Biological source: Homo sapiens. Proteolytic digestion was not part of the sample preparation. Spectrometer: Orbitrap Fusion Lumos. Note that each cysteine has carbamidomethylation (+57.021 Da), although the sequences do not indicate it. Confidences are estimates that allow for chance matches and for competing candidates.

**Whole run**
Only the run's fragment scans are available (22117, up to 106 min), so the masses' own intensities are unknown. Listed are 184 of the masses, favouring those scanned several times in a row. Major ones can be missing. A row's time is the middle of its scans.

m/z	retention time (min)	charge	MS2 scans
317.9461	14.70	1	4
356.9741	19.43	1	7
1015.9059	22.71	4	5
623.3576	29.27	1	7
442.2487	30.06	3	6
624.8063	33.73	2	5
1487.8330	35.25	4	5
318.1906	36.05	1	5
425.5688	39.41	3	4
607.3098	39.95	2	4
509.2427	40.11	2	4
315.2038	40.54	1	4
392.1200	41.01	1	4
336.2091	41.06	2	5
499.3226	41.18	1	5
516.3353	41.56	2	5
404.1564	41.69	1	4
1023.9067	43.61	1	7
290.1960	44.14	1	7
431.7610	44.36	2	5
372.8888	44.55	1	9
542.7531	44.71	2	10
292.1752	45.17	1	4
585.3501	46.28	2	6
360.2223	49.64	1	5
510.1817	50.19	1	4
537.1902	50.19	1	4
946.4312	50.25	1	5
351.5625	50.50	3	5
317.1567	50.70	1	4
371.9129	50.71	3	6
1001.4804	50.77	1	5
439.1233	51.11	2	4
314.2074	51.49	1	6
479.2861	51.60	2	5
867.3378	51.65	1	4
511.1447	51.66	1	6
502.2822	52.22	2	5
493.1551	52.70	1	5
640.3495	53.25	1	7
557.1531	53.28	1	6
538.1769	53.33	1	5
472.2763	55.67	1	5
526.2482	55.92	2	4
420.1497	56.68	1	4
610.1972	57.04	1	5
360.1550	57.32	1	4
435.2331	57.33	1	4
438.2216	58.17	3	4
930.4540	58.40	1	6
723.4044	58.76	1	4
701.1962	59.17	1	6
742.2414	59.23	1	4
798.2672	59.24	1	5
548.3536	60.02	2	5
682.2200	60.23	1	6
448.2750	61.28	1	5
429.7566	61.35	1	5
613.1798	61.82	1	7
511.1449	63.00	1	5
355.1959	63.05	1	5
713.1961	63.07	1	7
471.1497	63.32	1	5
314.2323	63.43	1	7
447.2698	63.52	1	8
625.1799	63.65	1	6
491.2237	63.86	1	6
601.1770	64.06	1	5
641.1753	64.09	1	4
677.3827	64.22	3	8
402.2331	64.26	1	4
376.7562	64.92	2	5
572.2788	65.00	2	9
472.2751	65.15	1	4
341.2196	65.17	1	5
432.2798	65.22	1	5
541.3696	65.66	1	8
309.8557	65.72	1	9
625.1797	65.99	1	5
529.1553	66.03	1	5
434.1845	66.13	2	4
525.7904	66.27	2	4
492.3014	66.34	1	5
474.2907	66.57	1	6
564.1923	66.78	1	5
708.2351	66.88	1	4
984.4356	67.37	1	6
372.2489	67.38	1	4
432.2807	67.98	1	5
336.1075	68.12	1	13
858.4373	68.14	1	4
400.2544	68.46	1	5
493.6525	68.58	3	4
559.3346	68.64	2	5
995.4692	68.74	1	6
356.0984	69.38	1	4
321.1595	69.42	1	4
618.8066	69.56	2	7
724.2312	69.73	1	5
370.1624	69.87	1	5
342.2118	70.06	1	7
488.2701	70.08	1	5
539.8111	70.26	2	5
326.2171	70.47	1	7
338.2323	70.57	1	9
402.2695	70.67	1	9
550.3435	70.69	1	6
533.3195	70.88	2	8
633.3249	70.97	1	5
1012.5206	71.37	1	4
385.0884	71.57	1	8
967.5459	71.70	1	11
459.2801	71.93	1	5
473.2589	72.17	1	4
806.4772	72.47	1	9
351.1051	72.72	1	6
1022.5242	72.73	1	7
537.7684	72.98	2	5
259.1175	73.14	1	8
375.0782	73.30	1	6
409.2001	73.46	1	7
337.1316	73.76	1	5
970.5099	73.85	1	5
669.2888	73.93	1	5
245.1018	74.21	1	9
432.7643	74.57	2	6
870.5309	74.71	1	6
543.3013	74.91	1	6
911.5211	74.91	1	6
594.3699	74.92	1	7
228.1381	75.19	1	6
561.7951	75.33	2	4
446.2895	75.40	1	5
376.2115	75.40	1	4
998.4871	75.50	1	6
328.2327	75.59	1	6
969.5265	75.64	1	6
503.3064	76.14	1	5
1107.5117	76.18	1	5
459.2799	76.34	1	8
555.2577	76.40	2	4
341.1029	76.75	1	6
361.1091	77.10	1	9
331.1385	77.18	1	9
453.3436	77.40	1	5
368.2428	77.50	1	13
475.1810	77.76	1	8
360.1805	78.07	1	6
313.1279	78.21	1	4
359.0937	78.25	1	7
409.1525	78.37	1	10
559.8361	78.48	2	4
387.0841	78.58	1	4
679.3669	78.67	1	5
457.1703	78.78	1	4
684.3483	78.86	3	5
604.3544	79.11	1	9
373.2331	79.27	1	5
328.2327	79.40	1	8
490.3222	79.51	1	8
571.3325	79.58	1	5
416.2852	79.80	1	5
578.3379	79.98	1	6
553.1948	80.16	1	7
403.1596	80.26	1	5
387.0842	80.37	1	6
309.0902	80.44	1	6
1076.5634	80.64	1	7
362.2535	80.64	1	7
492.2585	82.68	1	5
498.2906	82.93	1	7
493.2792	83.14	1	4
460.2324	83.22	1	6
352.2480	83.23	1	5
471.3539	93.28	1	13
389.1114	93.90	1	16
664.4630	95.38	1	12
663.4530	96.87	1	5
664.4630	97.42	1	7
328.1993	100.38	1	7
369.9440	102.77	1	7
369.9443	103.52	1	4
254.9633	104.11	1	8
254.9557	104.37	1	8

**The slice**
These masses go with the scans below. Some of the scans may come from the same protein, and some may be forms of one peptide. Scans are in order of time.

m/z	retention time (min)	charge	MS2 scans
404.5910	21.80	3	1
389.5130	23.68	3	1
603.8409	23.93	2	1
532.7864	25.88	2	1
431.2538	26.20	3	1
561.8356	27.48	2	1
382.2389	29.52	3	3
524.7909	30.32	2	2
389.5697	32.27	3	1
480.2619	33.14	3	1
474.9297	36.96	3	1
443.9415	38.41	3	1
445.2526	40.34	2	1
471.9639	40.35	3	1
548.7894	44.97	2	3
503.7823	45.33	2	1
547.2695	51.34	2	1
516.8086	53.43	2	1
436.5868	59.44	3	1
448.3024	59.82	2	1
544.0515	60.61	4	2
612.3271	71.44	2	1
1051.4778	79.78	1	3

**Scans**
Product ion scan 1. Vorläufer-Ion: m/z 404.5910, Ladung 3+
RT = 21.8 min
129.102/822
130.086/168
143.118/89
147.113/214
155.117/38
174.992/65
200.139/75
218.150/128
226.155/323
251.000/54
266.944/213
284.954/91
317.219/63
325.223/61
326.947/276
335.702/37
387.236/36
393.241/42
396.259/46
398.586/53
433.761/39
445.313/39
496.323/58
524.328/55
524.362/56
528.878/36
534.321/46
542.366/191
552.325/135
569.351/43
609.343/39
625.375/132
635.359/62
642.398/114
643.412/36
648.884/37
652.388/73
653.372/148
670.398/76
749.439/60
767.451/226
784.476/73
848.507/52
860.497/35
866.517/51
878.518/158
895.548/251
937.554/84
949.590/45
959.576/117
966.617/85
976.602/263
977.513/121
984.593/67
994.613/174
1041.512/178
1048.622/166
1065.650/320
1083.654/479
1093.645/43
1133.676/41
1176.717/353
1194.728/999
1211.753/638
Assignment: KVRGQTPKVAK (confidence 0.99)
From: Ubiquitin-like FUBI-ribosomal protein eS30 fusion protein (FAU, P62861)
Peak labels:
- y1, 147.113
- y2, 218.150
- y3, 317.219
- y4, 445.313
- y5, 542.366
- y6, 643.412
- y9, 984.593
- y10, 1083.654
- b5, 569.351
- b6, 670.398
- b6^2+, 335.702
- b7, 767.451
- b8, 895.548
- b9, 994.613
- b10, 1065.650
- y1-18, 129.102
- y1-17, 130.086
- y2-18, 200.139
- b5-17, 552.325
- b6-18, 652.388
- b6-17, 653.372
- b7-18, 749.439
- b8-17, 878.518
- b9-18, 976.602
- b10-17, 1048.622
- b10-18^2+, 524.328
- a9, 966.617
- p-18^3+, 398.586
- p, 1211.753
- internal-PKV, 325.223
- internal-PKVA, 396.259

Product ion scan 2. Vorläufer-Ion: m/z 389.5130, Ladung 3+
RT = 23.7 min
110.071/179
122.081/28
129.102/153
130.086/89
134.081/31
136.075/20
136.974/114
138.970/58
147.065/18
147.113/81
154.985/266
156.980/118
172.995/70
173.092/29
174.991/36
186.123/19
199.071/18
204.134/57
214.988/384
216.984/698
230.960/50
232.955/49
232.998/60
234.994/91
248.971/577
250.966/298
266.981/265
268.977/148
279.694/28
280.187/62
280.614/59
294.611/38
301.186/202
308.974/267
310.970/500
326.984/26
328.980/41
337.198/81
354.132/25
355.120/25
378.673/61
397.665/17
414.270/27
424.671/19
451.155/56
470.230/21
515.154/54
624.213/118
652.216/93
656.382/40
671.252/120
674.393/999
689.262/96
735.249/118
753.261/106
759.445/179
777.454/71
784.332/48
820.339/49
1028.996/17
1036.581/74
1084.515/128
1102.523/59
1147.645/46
Assignment: HM[Oxidation]DDHTLPGK (confidence 0.90)
From: G/T mismatch-specific thymine DNA glycosylase (TDG, Q13569)
Peak labels:
- y1, 147.113
- y2, 204.134
- y3, 301.186
- y4, 414.270
- b4, 515.154
- b5, 652.216
- b6, 753.261
- y1-18, 129.102
- y1-17, 130.086
- y2-18, 186.123
- b4-64, 451.155
- b6-64, 689.262
- b6-18, 735.249
- b7-18^2+, 424.671
- Imm-H, 110.071

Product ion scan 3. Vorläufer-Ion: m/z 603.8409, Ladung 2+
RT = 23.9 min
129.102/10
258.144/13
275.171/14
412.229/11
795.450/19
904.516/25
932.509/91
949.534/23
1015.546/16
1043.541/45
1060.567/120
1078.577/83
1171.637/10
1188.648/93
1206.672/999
Assignment: RIYSKFHQK (confidence 0.90)
From: Protein MMS22-like (MMS22L, Q6ZRQ5)
Peak labels:
- y2, 275.171
- y3, 412.229
- b6, 795.450
- b7, 932.509
- b8, 1060.567
- y1-18, 129.102
- y2-17, 258.144
- b8-17, 1043.541
- a7, 904.516
- p, 1206.672

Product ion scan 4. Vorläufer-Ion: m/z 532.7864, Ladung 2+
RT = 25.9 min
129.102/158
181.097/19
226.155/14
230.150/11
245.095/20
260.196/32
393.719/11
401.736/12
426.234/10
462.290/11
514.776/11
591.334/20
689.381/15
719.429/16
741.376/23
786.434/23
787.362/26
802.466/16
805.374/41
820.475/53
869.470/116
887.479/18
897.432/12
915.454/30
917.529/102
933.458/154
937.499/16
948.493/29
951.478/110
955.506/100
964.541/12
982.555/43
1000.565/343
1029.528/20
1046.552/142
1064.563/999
Assignment: M[Oxidation]PTKETTKL (confidence 0.99)
From: Mitotic checkpoint serine/threonine-protein kinase BUB1 beta (BUB1B, O60566)
Peak labels:
- y2, 260.196
- y4, 462.290
- y5, 591.334
- y6, 719.429
- y7, 820.475
- y8, 917.529
- b2, 245.095
- b7, 805.374
- y7-18, 802.466
- y7-18^2+, 401.736
- b2-64, 181.097
- b7-64, 741.376
- b7-18, 787.362
- b8-64, 869.470
- b8-18, 915.454
- p, 1064.563

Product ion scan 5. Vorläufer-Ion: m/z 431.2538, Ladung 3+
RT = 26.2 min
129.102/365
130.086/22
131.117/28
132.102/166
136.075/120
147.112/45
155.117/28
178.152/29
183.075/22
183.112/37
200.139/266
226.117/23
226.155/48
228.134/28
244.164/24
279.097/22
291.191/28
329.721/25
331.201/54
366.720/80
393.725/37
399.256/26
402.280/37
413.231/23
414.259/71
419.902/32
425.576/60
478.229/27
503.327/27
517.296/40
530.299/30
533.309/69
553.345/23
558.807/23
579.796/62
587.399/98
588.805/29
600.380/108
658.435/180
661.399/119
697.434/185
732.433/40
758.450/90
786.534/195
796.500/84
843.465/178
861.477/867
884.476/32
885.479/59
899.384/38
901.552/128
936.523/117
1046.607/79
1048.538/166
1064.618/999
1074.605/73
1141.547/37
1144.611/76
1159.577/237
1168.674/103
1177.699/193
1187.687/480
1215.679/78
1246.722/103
Assignment: NLYDKAGKVRK (confidence 0.99)
From: Dolichyl-diphosphooligosaccharide--protein glycosyltransferase subunit STT3B (STT3B, Q8TCJ2)
Peak labels:
- y1, 147.112
- y3, 402.280
- y5, 587.399
- y6, 658.435
- y6^2+, 329.721
- y7, 786.534
- y8, 901.552
- y9, 1064.618
- y10, 1177.699
- b2, 228.134
- y1-18, 129.102
- y1-17, 130.086
- y9-18, 1046.607
- a2, 200.139
- p-17^3+, 425.576
- internal-YDKA, 478.229
- Imm-Y, 136.075

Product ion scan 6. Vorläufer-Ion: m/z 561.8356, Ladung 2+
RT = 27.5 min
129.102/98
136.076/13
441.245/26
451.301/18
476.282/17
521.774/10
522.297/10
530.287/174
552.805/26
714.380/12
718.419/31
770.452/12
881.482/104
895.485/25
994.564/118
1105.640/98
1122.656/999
Assignment: KLYNKITSR (confidence 0.99)
From: Polyribonucleotide 5'-hydroxyl-kinase Clp1 (CLP1, Q92989)
Peak labels:
- y4, 476.282
- y6, 718.419
- y7, 881.482
- y7^2+, 441.245
- y8, 994.564
- p, 1122.656
- Imm-Y, 136.076

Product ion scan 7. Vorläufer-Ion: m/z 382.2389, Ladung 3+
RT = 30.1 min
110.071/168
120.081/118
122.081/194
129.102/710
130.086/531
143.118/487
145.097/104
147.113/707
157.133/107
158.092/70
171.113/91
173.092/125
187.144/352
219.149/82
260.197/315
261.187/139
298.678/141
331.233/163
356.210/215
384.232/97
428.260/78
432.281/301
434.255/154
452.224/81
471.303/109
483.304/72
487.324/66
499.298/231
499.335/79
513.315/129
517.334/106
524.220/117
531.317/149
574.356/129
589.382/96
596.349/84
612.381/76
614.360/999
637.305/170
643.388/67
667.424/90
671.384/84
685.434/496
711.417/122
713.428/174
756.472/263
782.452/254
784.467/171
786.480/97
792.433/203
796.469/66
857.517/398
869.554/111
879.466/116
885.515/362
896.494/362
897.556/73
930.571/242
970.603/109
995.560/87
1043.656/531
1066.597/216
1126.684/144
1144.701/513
Assignment: TLRKDVTALK (confidence 0.99)
From: Max-like protein X (MLX, Q9UH92)
Peak labels:
- y1, 147.113
- y2, 260.197
- y3, 331.233
- y4, 432.281
- y8, 930.571
- y9, 1043.656
- b4, 499.335
- b5, 614.360
- b6, 713.428
- b8, 885.515
- y1-18, 129.102
- y1-17, 130.086
- b5-18, 596.349
- b5-18^2+, 298.678
- b7-18, 796.469
- b8-18^2+, 434.255
- a2, 187.144
- a6, 685.434
- a8, 857.517
- p, 1144.701
- internal-TA-28, 145.097
- internal-TA, 173.092
- internal-RKDV, 499.298
- internal-LRKD, 513.315

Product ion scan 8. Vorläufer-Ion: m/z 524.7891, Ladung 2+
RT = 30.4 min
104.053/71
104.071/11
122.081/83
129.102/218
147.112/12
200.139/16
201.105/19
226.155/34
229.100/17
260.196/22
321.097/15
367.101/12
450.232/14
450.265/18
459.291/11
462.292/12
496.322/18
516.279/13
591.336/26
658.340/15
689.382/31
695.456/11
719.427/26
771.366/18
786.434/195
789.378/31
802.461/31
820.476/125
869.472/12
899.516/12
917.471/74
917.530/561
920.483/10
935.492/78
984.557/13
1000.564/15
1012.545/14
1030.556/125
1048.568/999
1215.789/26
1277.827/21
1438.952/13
Compared with scan 4, this peptide measures about 15.99 Da lighter. Recurring here: that scan's y2, y4, y5, y6, y7 and y8. Moved by the same mass: scan 4's b2 to 229.100, b7 to 789.378.
Assignment: MPTKETTKL (confidence 0.99)
From: Mitotic checkpoint serine/threonine-protein kinase BUB1 beta (BUB1B, O60566)
Peak labels:
- y2, 260.196
- y4, 462.292
- y5, 591.336
- y6, 719.427
- y7, 820.476
- y8, 917.530
- b2, 229.100
- b7, 789.378
- b8, 917.471
- y7-18, 802.461
- y8-18, 899.516
- y8-18^2+, 450.265
- b7-18, 771.366
- b8-18^2+, 450.232
- a2, 201.105
- p-17^2+, 516.279
- p, 1048.568
- internal-PTKETT, 658.340
- Imm-M, 104.053

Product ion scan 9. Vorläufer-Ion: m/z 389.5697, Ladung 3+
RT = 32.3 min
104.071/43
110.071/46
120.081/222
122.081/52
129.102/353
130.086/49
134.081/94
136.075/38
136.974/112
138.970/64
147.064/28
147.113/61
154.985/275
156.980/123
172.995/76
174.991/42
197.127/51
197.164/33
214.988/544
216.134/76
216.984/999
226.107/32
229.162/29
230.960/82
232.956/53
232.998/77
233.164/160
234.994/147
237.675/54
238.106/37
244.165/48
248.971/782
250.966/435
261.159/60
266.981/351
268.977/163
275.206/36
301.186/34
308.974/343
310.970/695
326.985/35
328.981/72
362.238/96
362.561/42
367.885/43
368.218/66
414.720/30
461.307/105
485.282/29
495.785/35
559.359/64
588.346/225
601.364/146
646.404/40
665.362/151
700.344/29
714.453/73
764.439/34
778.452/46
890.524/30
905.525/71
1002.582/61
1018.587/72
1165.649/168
Assignment: KLFIGM[Oxidation]VSKK (confidence 0.90)
From: CUGBP Elav-like family member 2 (CELF2, O95319)
Peak labels:
- y1, 147.113
- y2, 275.206
- y3, 362.238
- y4, 461.307
- y6, 665.362
- y7, 778.452
- b5, 559.359
- y1-18, 129.102
- y1-17, 130.086
- y6-64, 601.364
- y7-64, 714.453
- b9-18, 1002.582
- Imm-F, 120.081

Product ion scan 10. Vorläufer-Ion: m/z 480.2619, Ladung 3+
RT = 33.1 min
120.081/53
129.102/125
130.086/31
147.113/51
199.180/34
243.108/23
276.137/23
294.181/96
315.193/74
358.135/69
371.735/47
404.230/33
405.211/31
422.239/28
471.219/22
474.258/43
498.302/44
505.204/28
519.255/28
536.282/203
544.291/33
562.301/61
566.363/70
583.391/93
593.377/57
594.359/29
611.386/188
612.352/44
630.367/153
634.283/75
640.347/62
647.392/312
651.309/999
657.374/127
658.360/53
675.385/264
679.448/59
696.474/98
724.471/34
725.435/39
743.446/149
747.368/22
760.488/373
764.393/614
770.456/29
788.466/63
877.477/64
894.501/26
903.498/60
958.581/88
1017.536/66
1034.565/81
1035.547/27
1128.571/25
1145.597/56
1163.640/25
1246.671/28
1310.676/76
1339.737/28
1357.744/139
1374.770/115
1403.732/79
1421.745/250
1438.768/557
Assignment: KM[Oxidation]KGTLIDNQFK (confidence 0.99)
From: STING ER exit protein (STEEP1, Q9H5V9)
Peak labels:
- y1, 147.113
- y2, 294.181
- y3, 422.239
- y4, 536.282
- y5, 651.309
- y6, 764.393
- y7, 877.477
- y9, 1035.547
- y10, 1163.640
- y11, 1310.676
- b2, 276.137
- b3, 404.230
- b5, 562.301
- b6, 675.385
- b7, 788.466
- b8, 903.498
- b9, 1017.536
- b10, 1145.597
- y1-18, 129.102
- y1-17, 130.086
- y3-17, 405.211
- y4-17, 519.255
- y5-17, 634.283
- y6-17, 747.368
- y11-64, 1246.671
- b5-64, 498.302
- b5-18, 544.291
- b6-64, 611.386
- b6-18, 657.374
- b6-17, 658.360
- b7-64, 724.471
- b7-18, 770.456
- b10-17, 1128.571
- a6, 647.392
- p-18^3+, 474.258
- p, 1438.768
- internal-NQ, 243.108
- internal-DNQ, 358.135
- internal-IDNQ, 471.219
- internal-DNQF, 505.204
- Imm-F, 120.081

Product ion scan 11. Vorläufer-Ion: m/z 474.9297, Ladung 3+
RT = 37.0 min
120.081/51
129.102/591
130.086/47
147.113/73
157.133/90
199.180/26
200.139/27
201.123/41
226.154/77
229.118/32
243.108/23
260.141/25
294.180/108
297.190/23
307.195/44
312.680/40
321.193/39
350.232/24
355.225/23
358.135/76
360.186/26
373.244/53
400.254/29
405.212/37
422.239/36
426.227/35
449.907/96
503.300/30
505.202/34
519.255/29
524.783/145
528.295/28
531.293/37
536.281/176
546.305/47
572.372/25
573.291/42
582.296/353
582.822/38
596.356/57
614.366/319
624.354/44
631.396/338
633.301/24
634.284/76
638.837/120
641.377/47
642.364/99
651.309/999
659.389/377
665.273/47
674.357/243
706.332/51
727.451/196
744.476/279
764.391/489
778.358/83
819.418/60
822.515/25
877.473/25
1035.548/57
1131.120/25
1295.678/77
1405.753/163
Against scan 10, this peptide measures about 16.00 Da lighter. The peaks in common include scan 10's y1, y2, y3, y4, y5, y6, y7 and y9. Moved by the same mass: scan 10's b2 to 260.141, b5 to 546.305, b6 to 659.389.
Assignment: KMKGTLIDNQFK (confidence 0.99)
From: STING ER exit protein (STEEP1, Q9H5V9)
Peak labels:
- y1, 147.113
- y2, 294.180
- y3, 422.239
- y4, 536.281
- y5, 651.309
- y6, 764.391
- y7, 877.473
- y9, 1035.548
- b2, 260.141
- b5, 546.305
- b6, 659.389
- b11^2+, 638.837
- y1-18, 129.102
- y1-17, 130.086
- y3-17, 405.212
- y4-17, 519.255
- y5-18, 633.301
- y5-17, 634.284
- b5-18, 528.295
- b6-18, 641.377
- b6-17, 642.364
- b6-18^2+, 321.193
- a6, 631.396
- internal-ID-28, 201.123
- internal-ID, 229.118
- internal-NQ, 243.108
- internal-DNQ, 358.135
- internal-KGTL, 400.254
- internal-DNQF, 505.202
- Imm-F, 120.081

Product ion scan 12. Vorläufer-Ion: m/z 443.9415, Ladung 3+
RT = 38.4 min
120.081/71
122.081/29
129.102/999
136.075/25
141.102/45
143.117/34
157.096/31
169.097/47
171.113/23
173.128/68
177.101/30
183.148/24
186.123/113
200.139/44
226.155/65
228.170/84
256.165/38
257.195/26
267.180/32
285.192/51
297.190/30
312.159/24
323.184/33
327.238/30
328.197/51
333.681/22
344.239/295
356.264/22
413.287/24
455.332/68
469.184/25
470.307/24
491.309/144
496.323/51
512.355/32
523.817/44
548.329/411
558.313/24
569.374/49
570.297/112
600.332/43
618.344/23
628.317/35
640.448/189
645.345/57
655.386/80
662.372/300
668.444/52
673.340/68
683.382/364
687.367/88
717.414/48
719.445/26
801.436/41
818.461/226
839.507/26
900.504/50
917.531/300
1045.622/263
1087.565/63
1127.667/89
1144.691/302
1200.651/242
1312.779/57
Assignment: GKVKVGVNGFGRI-[Amidated] (confidence 0.99)
From: Glyceraldehyde-3-phosphate dehydrogenase (GAPDH, P04406)
Peak labels:
- y3, 344.239
- y4, 491.309
- y5, 548.329
- y6, 662.372
- y8, 818.461
- y9, 917.531
- y10, 1045.622
- y11, 1144.691
- b2, 186.123
- b3, 285.192
- b4, 413.287
- b5, 512.355
- b6, 569.374
- b7, 668.444
- b9, 839.507
- y6-17, 645.345
- y8-17, 801.436
- y9-17, 900.504
- y11-17, 1127.667
- b2-17, 169.097
- b3-18, 267.180
- a3, 257.195
- a7, 640.448
- internal-VG-28, 129.102
- internal-VG, 157.096
- internal-KV, 228.170
- internal-VGV, 256.165
- internal-VKV, 327.238
- internal-KVK, 356.264
- internal-KVKV, 455.332
- Imm-F, 120.081

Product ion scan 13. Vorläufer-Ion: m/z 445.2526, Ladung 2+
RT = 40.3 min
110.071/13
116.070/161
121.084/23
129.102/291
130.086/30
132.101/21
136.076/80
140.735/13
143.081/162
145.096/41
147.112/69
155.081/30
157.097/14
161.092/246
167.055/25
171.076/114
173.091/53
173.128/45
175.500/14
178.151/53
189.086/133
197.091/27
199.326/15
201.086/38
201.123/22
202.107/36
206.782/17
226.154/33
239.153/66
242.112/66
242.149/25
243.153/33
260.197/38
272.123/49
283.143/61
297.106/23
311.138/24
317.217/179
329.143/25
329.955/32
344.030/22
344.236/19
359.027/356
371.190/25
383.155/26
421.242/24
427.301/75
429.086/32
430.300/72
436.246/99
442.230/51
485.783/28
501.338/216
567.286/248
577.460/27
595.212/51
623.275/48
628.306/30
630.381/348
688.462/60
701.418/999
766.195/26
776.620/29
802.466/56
Assignment: STAEAIGLK (confidence 0.99)
From: Double-stranded RNA-binding protein Staufen homolog 2 (STAU2, Q9NUL3)
Peak labels:
- y1, 147.112
- y2, 260.197
- y3, 317.217
- y4, 430.300
- y5, 501.338
- y6, 630.381
- y7, 701.418
- y8, 802.466
- b2, 189.086
- y1-18, 129.102
- y1-17, 130.086
- b2-18, 171.076
- b3-18, 242.112
- a2, 161.092
- p-18^2+, 436.246
- internal-TA-28, 145.096
- internal-TA-18, 155.081
- internal-TA, 173.091
- internal-AE, 201.086
- internal-AIG, 242.149
- internal-AEA, 272.123
- internal-EAIG, 371.190

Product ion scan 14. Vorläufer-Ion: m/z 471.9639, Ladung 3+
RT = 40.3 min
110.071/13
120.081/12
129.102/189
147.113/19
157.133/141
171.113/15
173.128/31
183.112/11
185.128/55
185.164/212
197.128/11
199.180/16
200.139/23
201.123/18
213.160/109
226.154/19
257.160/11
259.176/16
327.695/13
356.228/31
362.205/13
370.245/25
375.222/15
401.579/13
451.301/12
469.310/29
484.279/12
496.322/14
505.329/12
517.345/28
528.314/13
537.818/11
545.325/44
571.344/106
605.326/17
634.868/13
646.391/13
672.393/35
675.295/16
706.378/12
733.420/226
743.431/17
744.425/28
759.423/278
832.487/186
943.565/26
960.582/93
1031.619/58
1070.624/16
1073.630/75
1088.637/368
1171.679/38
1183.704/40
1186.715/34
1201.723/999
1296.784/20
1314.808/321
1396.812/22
Assignment: VLLGAKVSETIRK (confidence 0.99)
From: Sodium-dependent phosphate transporter 1 (SLC20A1, Q8WUM9)
Peak labels:
- y1, 147.113
- y4, 517.345
- y4^2+, 259.176
- y5, 646.391
- y6, 733.420
- y7, 832.487
- y8, 960.582
- y9, 1031.619
- y10, 1088.637
- y11, 1201.723
- y12, 1314.808
- b2, 213.160
- y1-18, 129.102
- y3-17^2+, 200.139
- y10-18, 1070.624
- y11-18, 1183.704
- a2, 185.164
- internal-LG, 171.113
- internal-GAK, 257.160
- internal-GAKV, 356.228
- internal-LGAK, 370.245

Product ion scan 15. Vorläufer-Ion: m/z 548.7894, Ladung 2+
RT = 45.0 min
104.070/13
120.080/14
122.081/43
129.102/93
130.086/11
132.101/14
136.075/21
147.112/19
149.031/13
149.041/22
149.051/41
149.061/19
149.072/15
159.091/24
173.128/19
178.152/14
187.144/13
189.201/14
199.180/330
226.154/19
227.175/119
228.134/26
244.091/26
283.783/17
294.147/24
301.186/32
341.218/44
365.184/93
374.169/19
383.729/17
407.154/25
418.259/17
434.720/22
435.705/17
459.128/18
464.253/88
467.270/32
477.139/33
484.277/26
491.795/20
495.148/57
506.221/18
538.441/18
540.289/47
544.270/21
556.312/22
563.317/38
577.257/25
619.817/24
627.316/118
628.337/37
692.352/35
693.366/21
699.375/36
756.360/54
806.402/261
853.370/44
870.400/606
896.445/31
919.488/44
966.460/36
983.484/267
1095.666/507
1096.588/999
Assignment: ILNEYVAM[Oxidation]K (confidence 0.99)
From: Protein NPAT (NPAT, Q14207)
Peak labels:
- y1, 147.112
- y2, 294.147
- y3, 365.184
- y4, 464.253
- y5, 627.316
- y6, 756.360
- y7, 870.400
- y7^2+, 435.705
- y8, 983.484
- b2, 227.175
- b3, 341.218
- y1-18, 129.102
- y1-17, 130.086
- y3-64, 301.186
- y5-64, 563.317
- y7-64, 806.402
- y7-17, 853.370
- y8-64, 919.488
- y8-17, 966.460
- a2, 199.180
- internal-NEY, 407.154
- internal-NEYV, 506.221
- Imm-Y, 136.075

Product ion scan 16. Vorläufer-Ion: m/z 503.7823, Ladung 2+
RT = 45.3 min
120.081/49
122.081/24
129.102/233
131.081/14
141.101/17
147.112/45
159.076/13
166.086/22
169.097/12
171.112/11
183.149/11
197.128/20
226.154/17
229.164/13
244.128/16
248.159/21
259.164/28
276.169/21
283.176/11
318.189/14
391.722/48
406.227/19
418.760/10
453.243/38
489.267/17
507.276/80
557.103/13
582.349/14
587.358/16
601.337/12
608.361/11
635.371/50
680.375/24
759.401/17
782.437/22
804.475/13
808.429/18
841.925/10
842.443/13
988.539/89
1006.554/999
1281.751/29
Assignment: [Gln->pyro-Glu]-QIFKTSATK (confidence 0.99)
From: ADP-ribosylation factor-like protein 1 (ARL1, P40616)
Peak labels:
- y1, 147.112
- y2, 248.159
- y4, 406.227
- y5, 507.276
- y6, 635.371
- y6^2+, 318.189
- y7, 782.437
- y7^2+, 391.722
- b5, 601.337
- b7, 759.401
- y1-18, 129.102
- y5-18, 489.267
- b8-18, 842.443
- a2, 197.128
- p, 1006.554
- Imm-F, 120.081

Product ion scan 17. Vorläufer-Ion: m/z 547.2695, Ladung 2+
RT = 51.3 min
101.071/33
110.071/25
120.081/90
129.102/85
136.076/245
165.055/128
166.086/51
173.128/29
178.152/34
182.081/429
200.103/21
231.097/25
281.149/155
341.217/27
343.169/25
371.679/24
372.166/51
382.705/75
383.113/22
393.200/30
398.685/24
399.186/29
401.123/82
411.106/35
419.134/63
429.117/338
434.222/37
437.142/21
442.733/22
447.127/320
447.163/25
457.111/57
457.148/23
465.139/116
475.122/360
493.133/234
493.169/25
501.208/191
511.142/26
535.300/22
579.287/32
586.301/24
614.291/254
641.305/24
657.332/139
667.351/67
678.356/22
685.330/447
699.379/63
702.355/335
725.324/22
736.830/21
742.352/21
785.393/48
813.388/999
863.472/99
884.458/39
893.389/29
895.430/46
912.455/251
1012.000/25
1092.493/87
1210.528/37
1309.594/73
Assignment: AYHELAQVY (confidence 0.99)
From: COP9 signalosome complex subunit 3 (COPS3, Q9UNS2)
Peak labels:
- y1, 182.081
- y2, 281.149
- b3, 372.166
- b4, 501.208
- b5, 614.291
- b6, 685.330
- b6^2+, 343.169
- b7, 813.388
- b8, 912.455
- b7-17^2+, 398.685
- b8-17, 895.430
- a5, 586.301
- a6, 657.332
- a7, 785.393
- a8, 884.458
- internal-AQ, 200.103
- Imm-Q, 101.071
- Imm-H, 110.071
- Imm-Y, 136.076

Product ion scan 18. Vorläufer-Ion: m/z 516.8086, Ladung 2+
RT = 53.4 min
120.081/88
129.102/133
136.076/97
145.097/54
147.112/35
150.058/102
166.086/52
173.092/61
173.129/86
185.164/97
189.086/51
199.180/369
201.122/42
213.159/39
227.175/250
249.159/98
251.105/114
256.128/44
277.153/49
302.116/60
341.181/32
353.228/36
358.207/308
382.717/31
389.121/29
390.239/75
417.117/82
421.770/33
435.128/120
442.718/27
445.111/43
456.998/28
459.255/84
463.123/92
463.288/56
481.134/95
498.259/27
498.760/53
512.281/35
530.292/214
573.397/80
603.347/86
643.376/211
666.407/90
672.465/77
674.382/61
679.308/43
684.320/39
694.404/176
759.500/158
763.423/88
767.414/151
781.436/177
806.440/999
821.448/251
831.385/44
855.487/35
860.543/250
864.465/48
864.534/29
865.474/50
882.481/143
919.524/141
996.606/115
Assignment: ILYIATPNK (confidence 0.99)
From: Nucleolar protein 14 (NOP14, P78316)
Peak labels:
- y1, 147.112
- y3, 358.207
- y4, 459.255
- y5, 530.292
- y6, 643.376
- y7, 806.440
- y8, 919.524
- b2, 227.175
- b3, 390.239
- y1-18, 129.102
- y3-17, 341.181
- y5-18, 512.281
- a2, 199.180
- internal-AT-28, 145.097
- internal-AT, 173.092
- internal-LY-28, 249.159
- internal-LY, 277.153
- Imm-Y, 136.076

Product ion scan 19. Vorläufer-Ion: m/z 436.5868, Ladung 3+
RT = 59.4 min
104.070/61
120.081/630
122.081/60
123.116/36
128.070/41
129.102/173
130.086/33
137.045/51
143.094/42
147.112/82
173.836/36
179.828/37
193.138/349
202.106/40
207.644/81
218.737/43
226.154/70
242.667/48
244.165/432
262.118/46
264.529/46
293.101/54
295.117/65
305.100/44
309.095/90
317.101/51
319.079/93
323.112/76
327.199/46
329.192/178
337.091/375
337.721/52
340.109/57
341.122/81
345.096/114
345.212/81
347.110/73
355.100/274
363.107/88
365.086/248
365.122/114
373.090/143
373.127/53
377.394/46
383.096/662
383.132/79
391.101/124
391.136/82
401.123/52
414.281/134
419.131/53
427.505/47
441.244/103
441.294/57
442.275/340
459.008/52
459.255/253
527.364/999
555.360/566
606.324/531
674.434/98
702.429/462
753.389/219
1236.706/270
Assignment: ATRILFFNTPK (confidence 0.99)
From: 26S proteasome non-ATPase regulatory subunit 8 (PSMD8, P48556)
Peak labels:
- y1, 147.112
- y2, 244.165
- y3, 345.212
- y4, 459.255
- y5, 606.324
- y6, 753.389
- y10, 1236.706
- b3, 329.192
- b4, 442.275
- b5, 555.360
- b6, 702.429
- y1-18, 129.102
- y1-17, 130.086
- y2-18, 226.154
- y3-18, 327.199
- y4-18, 441.244
- a4, 414.281
- a5, 527.364
- a6, 674.434
- internal-FN, 262.118
- Imm-F, 120.081

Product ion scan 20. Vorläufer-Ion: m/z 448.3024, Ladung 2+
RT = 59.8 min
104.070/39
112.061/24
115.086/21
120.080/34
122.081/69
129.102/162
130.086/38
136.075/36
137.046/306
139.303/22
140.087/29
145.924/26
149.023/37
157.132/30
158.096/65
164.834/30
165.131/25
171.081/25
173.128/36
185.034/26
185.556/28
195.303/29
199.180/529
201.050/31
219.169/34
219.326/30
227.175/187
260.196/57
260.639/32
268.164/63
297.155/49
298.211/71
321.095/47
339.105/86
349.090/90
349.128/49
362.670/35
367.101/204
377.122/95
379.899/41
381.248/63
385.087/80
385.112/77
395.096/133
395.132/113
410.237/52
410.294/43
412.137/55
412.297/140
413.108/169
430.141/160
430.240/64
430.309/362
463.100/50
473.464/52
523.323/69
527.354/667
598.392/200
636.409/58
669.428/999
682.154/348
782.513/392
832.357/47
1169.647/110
Assignment: ILAAPGILK (confidence 0.99)
From: Dual specificity protein phosphatase 22 (DUSP22, Q9NRW4)
Peak labels:
- y2, 260.196
- y5, 527.354
- y6, 598.392
- y7, 669.428
- y8, 782.513
- b2, 227.175
- b3, 298.211
- b6, 523.323
- b7, 636.409
- y1-18, 129.102
- y1-17, 130.086
- a2, 199.180
- internal-PGI, 268.164
- internal-AAPG, 297.155
- internal-PGIL, 381.248

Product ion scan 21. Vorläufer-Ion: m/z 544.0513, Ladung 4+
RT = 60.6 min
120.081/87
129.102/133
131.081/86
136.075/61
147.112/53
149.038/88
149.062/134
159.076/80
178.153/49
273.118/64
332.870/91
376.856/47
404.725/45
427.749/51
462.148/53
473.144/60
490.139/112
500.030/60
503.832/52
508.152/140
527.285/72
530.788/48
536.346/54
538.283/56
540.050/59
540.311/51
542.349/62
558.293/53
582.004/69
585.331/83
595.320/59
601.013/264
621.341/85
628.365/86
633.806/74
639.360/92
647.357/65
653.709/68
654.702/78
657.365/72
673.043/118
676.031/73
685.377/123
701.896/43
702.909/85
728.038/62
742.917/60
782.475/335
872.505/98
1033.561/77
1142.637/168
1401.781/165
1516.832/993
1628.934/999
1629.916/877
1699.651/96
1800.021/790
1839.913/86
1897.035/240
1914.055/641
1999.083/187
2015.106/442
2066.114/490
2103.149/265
Assignment: ASTNGLINFIKQQREARVQ (confidence 0.90)
From: Glucose-6-phosphate isomerase (GPI, P06744)
Peak labels:
- y9, 1142.637
- y10^2+, 628.365
- y11^2+, 701.896
- y12, 1516.832
- y13, 1629.916
- y15, 1800.021
- y16, 1914.055
- y17, 2015.106
- b2, 159.076
- y16-17, 1897.035
- a2, 131.081
- internal-TNG, 273.118
- Imm-F, 120.081

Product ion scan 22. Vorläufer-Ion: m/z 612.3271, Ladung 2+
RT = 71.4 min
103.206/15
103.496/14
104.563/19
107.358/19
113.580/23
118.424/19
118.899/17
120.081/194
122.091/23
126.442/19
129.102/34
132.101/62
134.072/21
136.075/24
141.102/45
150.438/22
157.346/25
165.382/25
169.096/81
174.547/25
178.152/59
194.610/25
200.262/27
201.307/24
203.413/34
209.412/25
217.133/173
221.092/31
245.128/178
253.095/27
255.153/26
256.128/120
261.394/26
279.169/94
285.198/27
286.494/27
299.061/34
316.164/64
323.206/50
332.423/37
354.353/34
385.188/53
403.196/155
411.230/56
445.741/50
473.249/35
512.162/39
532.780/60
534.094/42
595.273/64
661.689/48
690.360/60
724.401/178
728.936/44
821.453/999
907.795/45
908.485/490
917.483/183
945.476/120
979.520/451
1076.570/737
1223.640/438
Assignment: FPASPPKGYFL (confidence 0.99)
From: Ubiquitin-conjugating enzyme E2 S (UBE2S, Q16763)
Peak labels:
- y1, 132.101
- y2, 279.169
- y6, 724.401
- y7, 821.453
- y7^2+, 411.230
- y8, 908.485
- y9, 979.520
- y10, 1076.570
- b2, 245.128
- b3, 316.164
- b4, 403.196
- b9, 945.476
- y8-18^2+, 445.741
- b4-18, 385.188
- a2, 217.133
- a9, 917.483
- p, 1223.640
- internal-PA-28, 141.102
- internal-PA, 169.096
- internal-GY, 221.092
- internal-PAS, 256.128
- internal-PPK, 323.206
- internal-PPKGYF, 690.360
- Imm-F, 120.081
- Imm-Y, 136.075

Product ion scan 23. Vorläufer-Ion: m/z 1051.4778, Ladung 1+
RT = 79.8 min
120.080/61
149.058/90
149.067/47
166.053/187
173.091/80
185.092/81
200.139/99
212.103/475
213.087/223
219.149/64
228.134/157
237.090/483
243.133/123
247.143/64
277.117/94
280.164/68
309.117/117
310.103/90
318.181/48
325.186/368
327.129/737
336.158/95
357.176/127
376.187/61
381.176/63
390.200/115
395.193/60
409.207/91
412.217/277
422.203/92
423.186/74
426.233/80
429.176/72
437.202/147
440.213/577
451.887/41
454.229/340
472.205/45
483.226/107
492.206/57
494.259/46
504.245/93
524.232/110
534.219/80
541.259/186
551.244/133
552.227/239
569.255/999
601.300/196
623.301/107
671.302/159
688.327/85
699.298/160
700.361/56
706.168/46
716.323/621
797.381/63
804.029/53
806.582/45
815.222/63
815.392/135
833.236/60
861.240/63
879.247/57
Assignment: DPNLEFVAM[Oxidation] (confidence 0.99)
From: GTP-binding nuclear protein Ran (RAN, P62826)
Peak labels:
- y1, 166.053
- y2, 237.090
- y3, 336.158
- y4, 483.226
- b2, 213.087
- b3, 327.129
- b4, 440.213
- b5, 569.255
- b6, 716.323
- b7, 815.392
- y2-64, 173.091
- b4-18, 422.203
- b4-17, 423.186
- b5-18, 551.244
- b5-17, 552.227
- b6-17, 699.298
- b7-18, 797.381
- a2, 185.092
- a4, 412.217
- a5, 541.259
- a6, 688.327
- internal-NL-28, 200.139
- internal-PN, 212.103
- internal-FV-28, 219.149
- internal-NL, 228.134
- internal-LE, 243.133
- internal-FV, 247.143
- internal-EF, 277.117
- internal-FVA, 318.181
- internal-PNL, 325.186
- internal-NLE, 357.176
- internal-EFV, 376.187
- internal-LEF, 390.200
- internal-PNLE, 454.229
- internal-NLEF, 504.245
- internal-PNLEF, 601.300
- internal-PNLEFV, 700.361
- Imm-F, 120.080

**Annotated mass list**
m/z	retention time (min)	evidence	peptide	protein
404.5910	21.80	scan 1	KVRGQTPKVAK	FAU
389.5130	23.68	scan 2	HM[Oxidation]DDHTLPGK	TDG
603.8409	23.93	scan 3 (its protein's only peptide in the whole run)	RIYSKFHQK	MMS22L (rests on one peptide)
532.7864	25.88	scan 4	M[Oxidation]PTKETTKL	BUB1B
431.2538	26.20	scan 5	NLYDKAGKVRK	STT3B
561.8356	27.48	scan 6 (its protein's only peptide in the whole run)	KLYNKITSR	CLP1 (rests on one peptide)
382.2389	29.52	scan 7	TLRKDVTALK	MLX
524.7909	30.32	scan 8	MPTKETTKL	BUB1B
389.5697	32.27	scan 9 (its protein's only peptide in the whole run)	KLFIGM[Oxidation]VSKK	CELF2 (rests on one peptide)
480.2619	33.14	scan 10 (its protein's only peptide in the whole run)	KM[Oxidation]KGTLIDNQFK	STEEP1 (rests on one peptide)
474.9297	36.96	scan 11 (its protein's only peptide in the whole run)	KMKGTLIDNQFK	STEEP1 (rests on one peptide)
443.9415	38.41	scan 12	GKVKVGVNGFGRI-[Amidated]	GAPDH
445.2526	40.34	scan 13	STAEAIGLK	STAU2
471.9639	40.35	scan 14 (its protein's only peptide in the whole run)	VLLGAKVSETIRK	SLC20A1 (rests on one peptide)
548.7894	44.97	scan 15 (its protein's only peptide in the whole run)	ILNEYVAM[Oxidation]K	NPAT (rests on one peptide)
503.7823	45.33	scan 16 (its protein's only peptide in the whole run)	[Gln->pyro-Glu]-QIFKTSATK	ARL1 (rests on one peptide)
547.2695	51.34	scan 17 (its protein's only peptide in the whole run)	AYHELAQVY	COPS3 (rests on one peptide)
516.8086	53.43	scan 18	ILYIATPNK	NOP14
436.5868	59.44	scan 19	ATRILFFNTPK	PSMD8
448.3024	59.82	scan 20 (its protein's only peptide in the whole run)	ILAAPGILK	DUSP22 (rests on one peptide)
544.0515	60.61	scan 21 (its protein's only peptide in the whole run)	ASTNGLINFIKQQREARVQ	GPI (rests on one peptide)
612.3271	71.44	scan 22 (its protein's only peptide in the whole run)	FPASPPKGYFL	UBE2S (rests on one peptide)
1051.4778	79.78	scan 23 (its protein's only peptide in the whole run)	DPNLEFVAM[Oxidation]	RAN (rests on one peptide)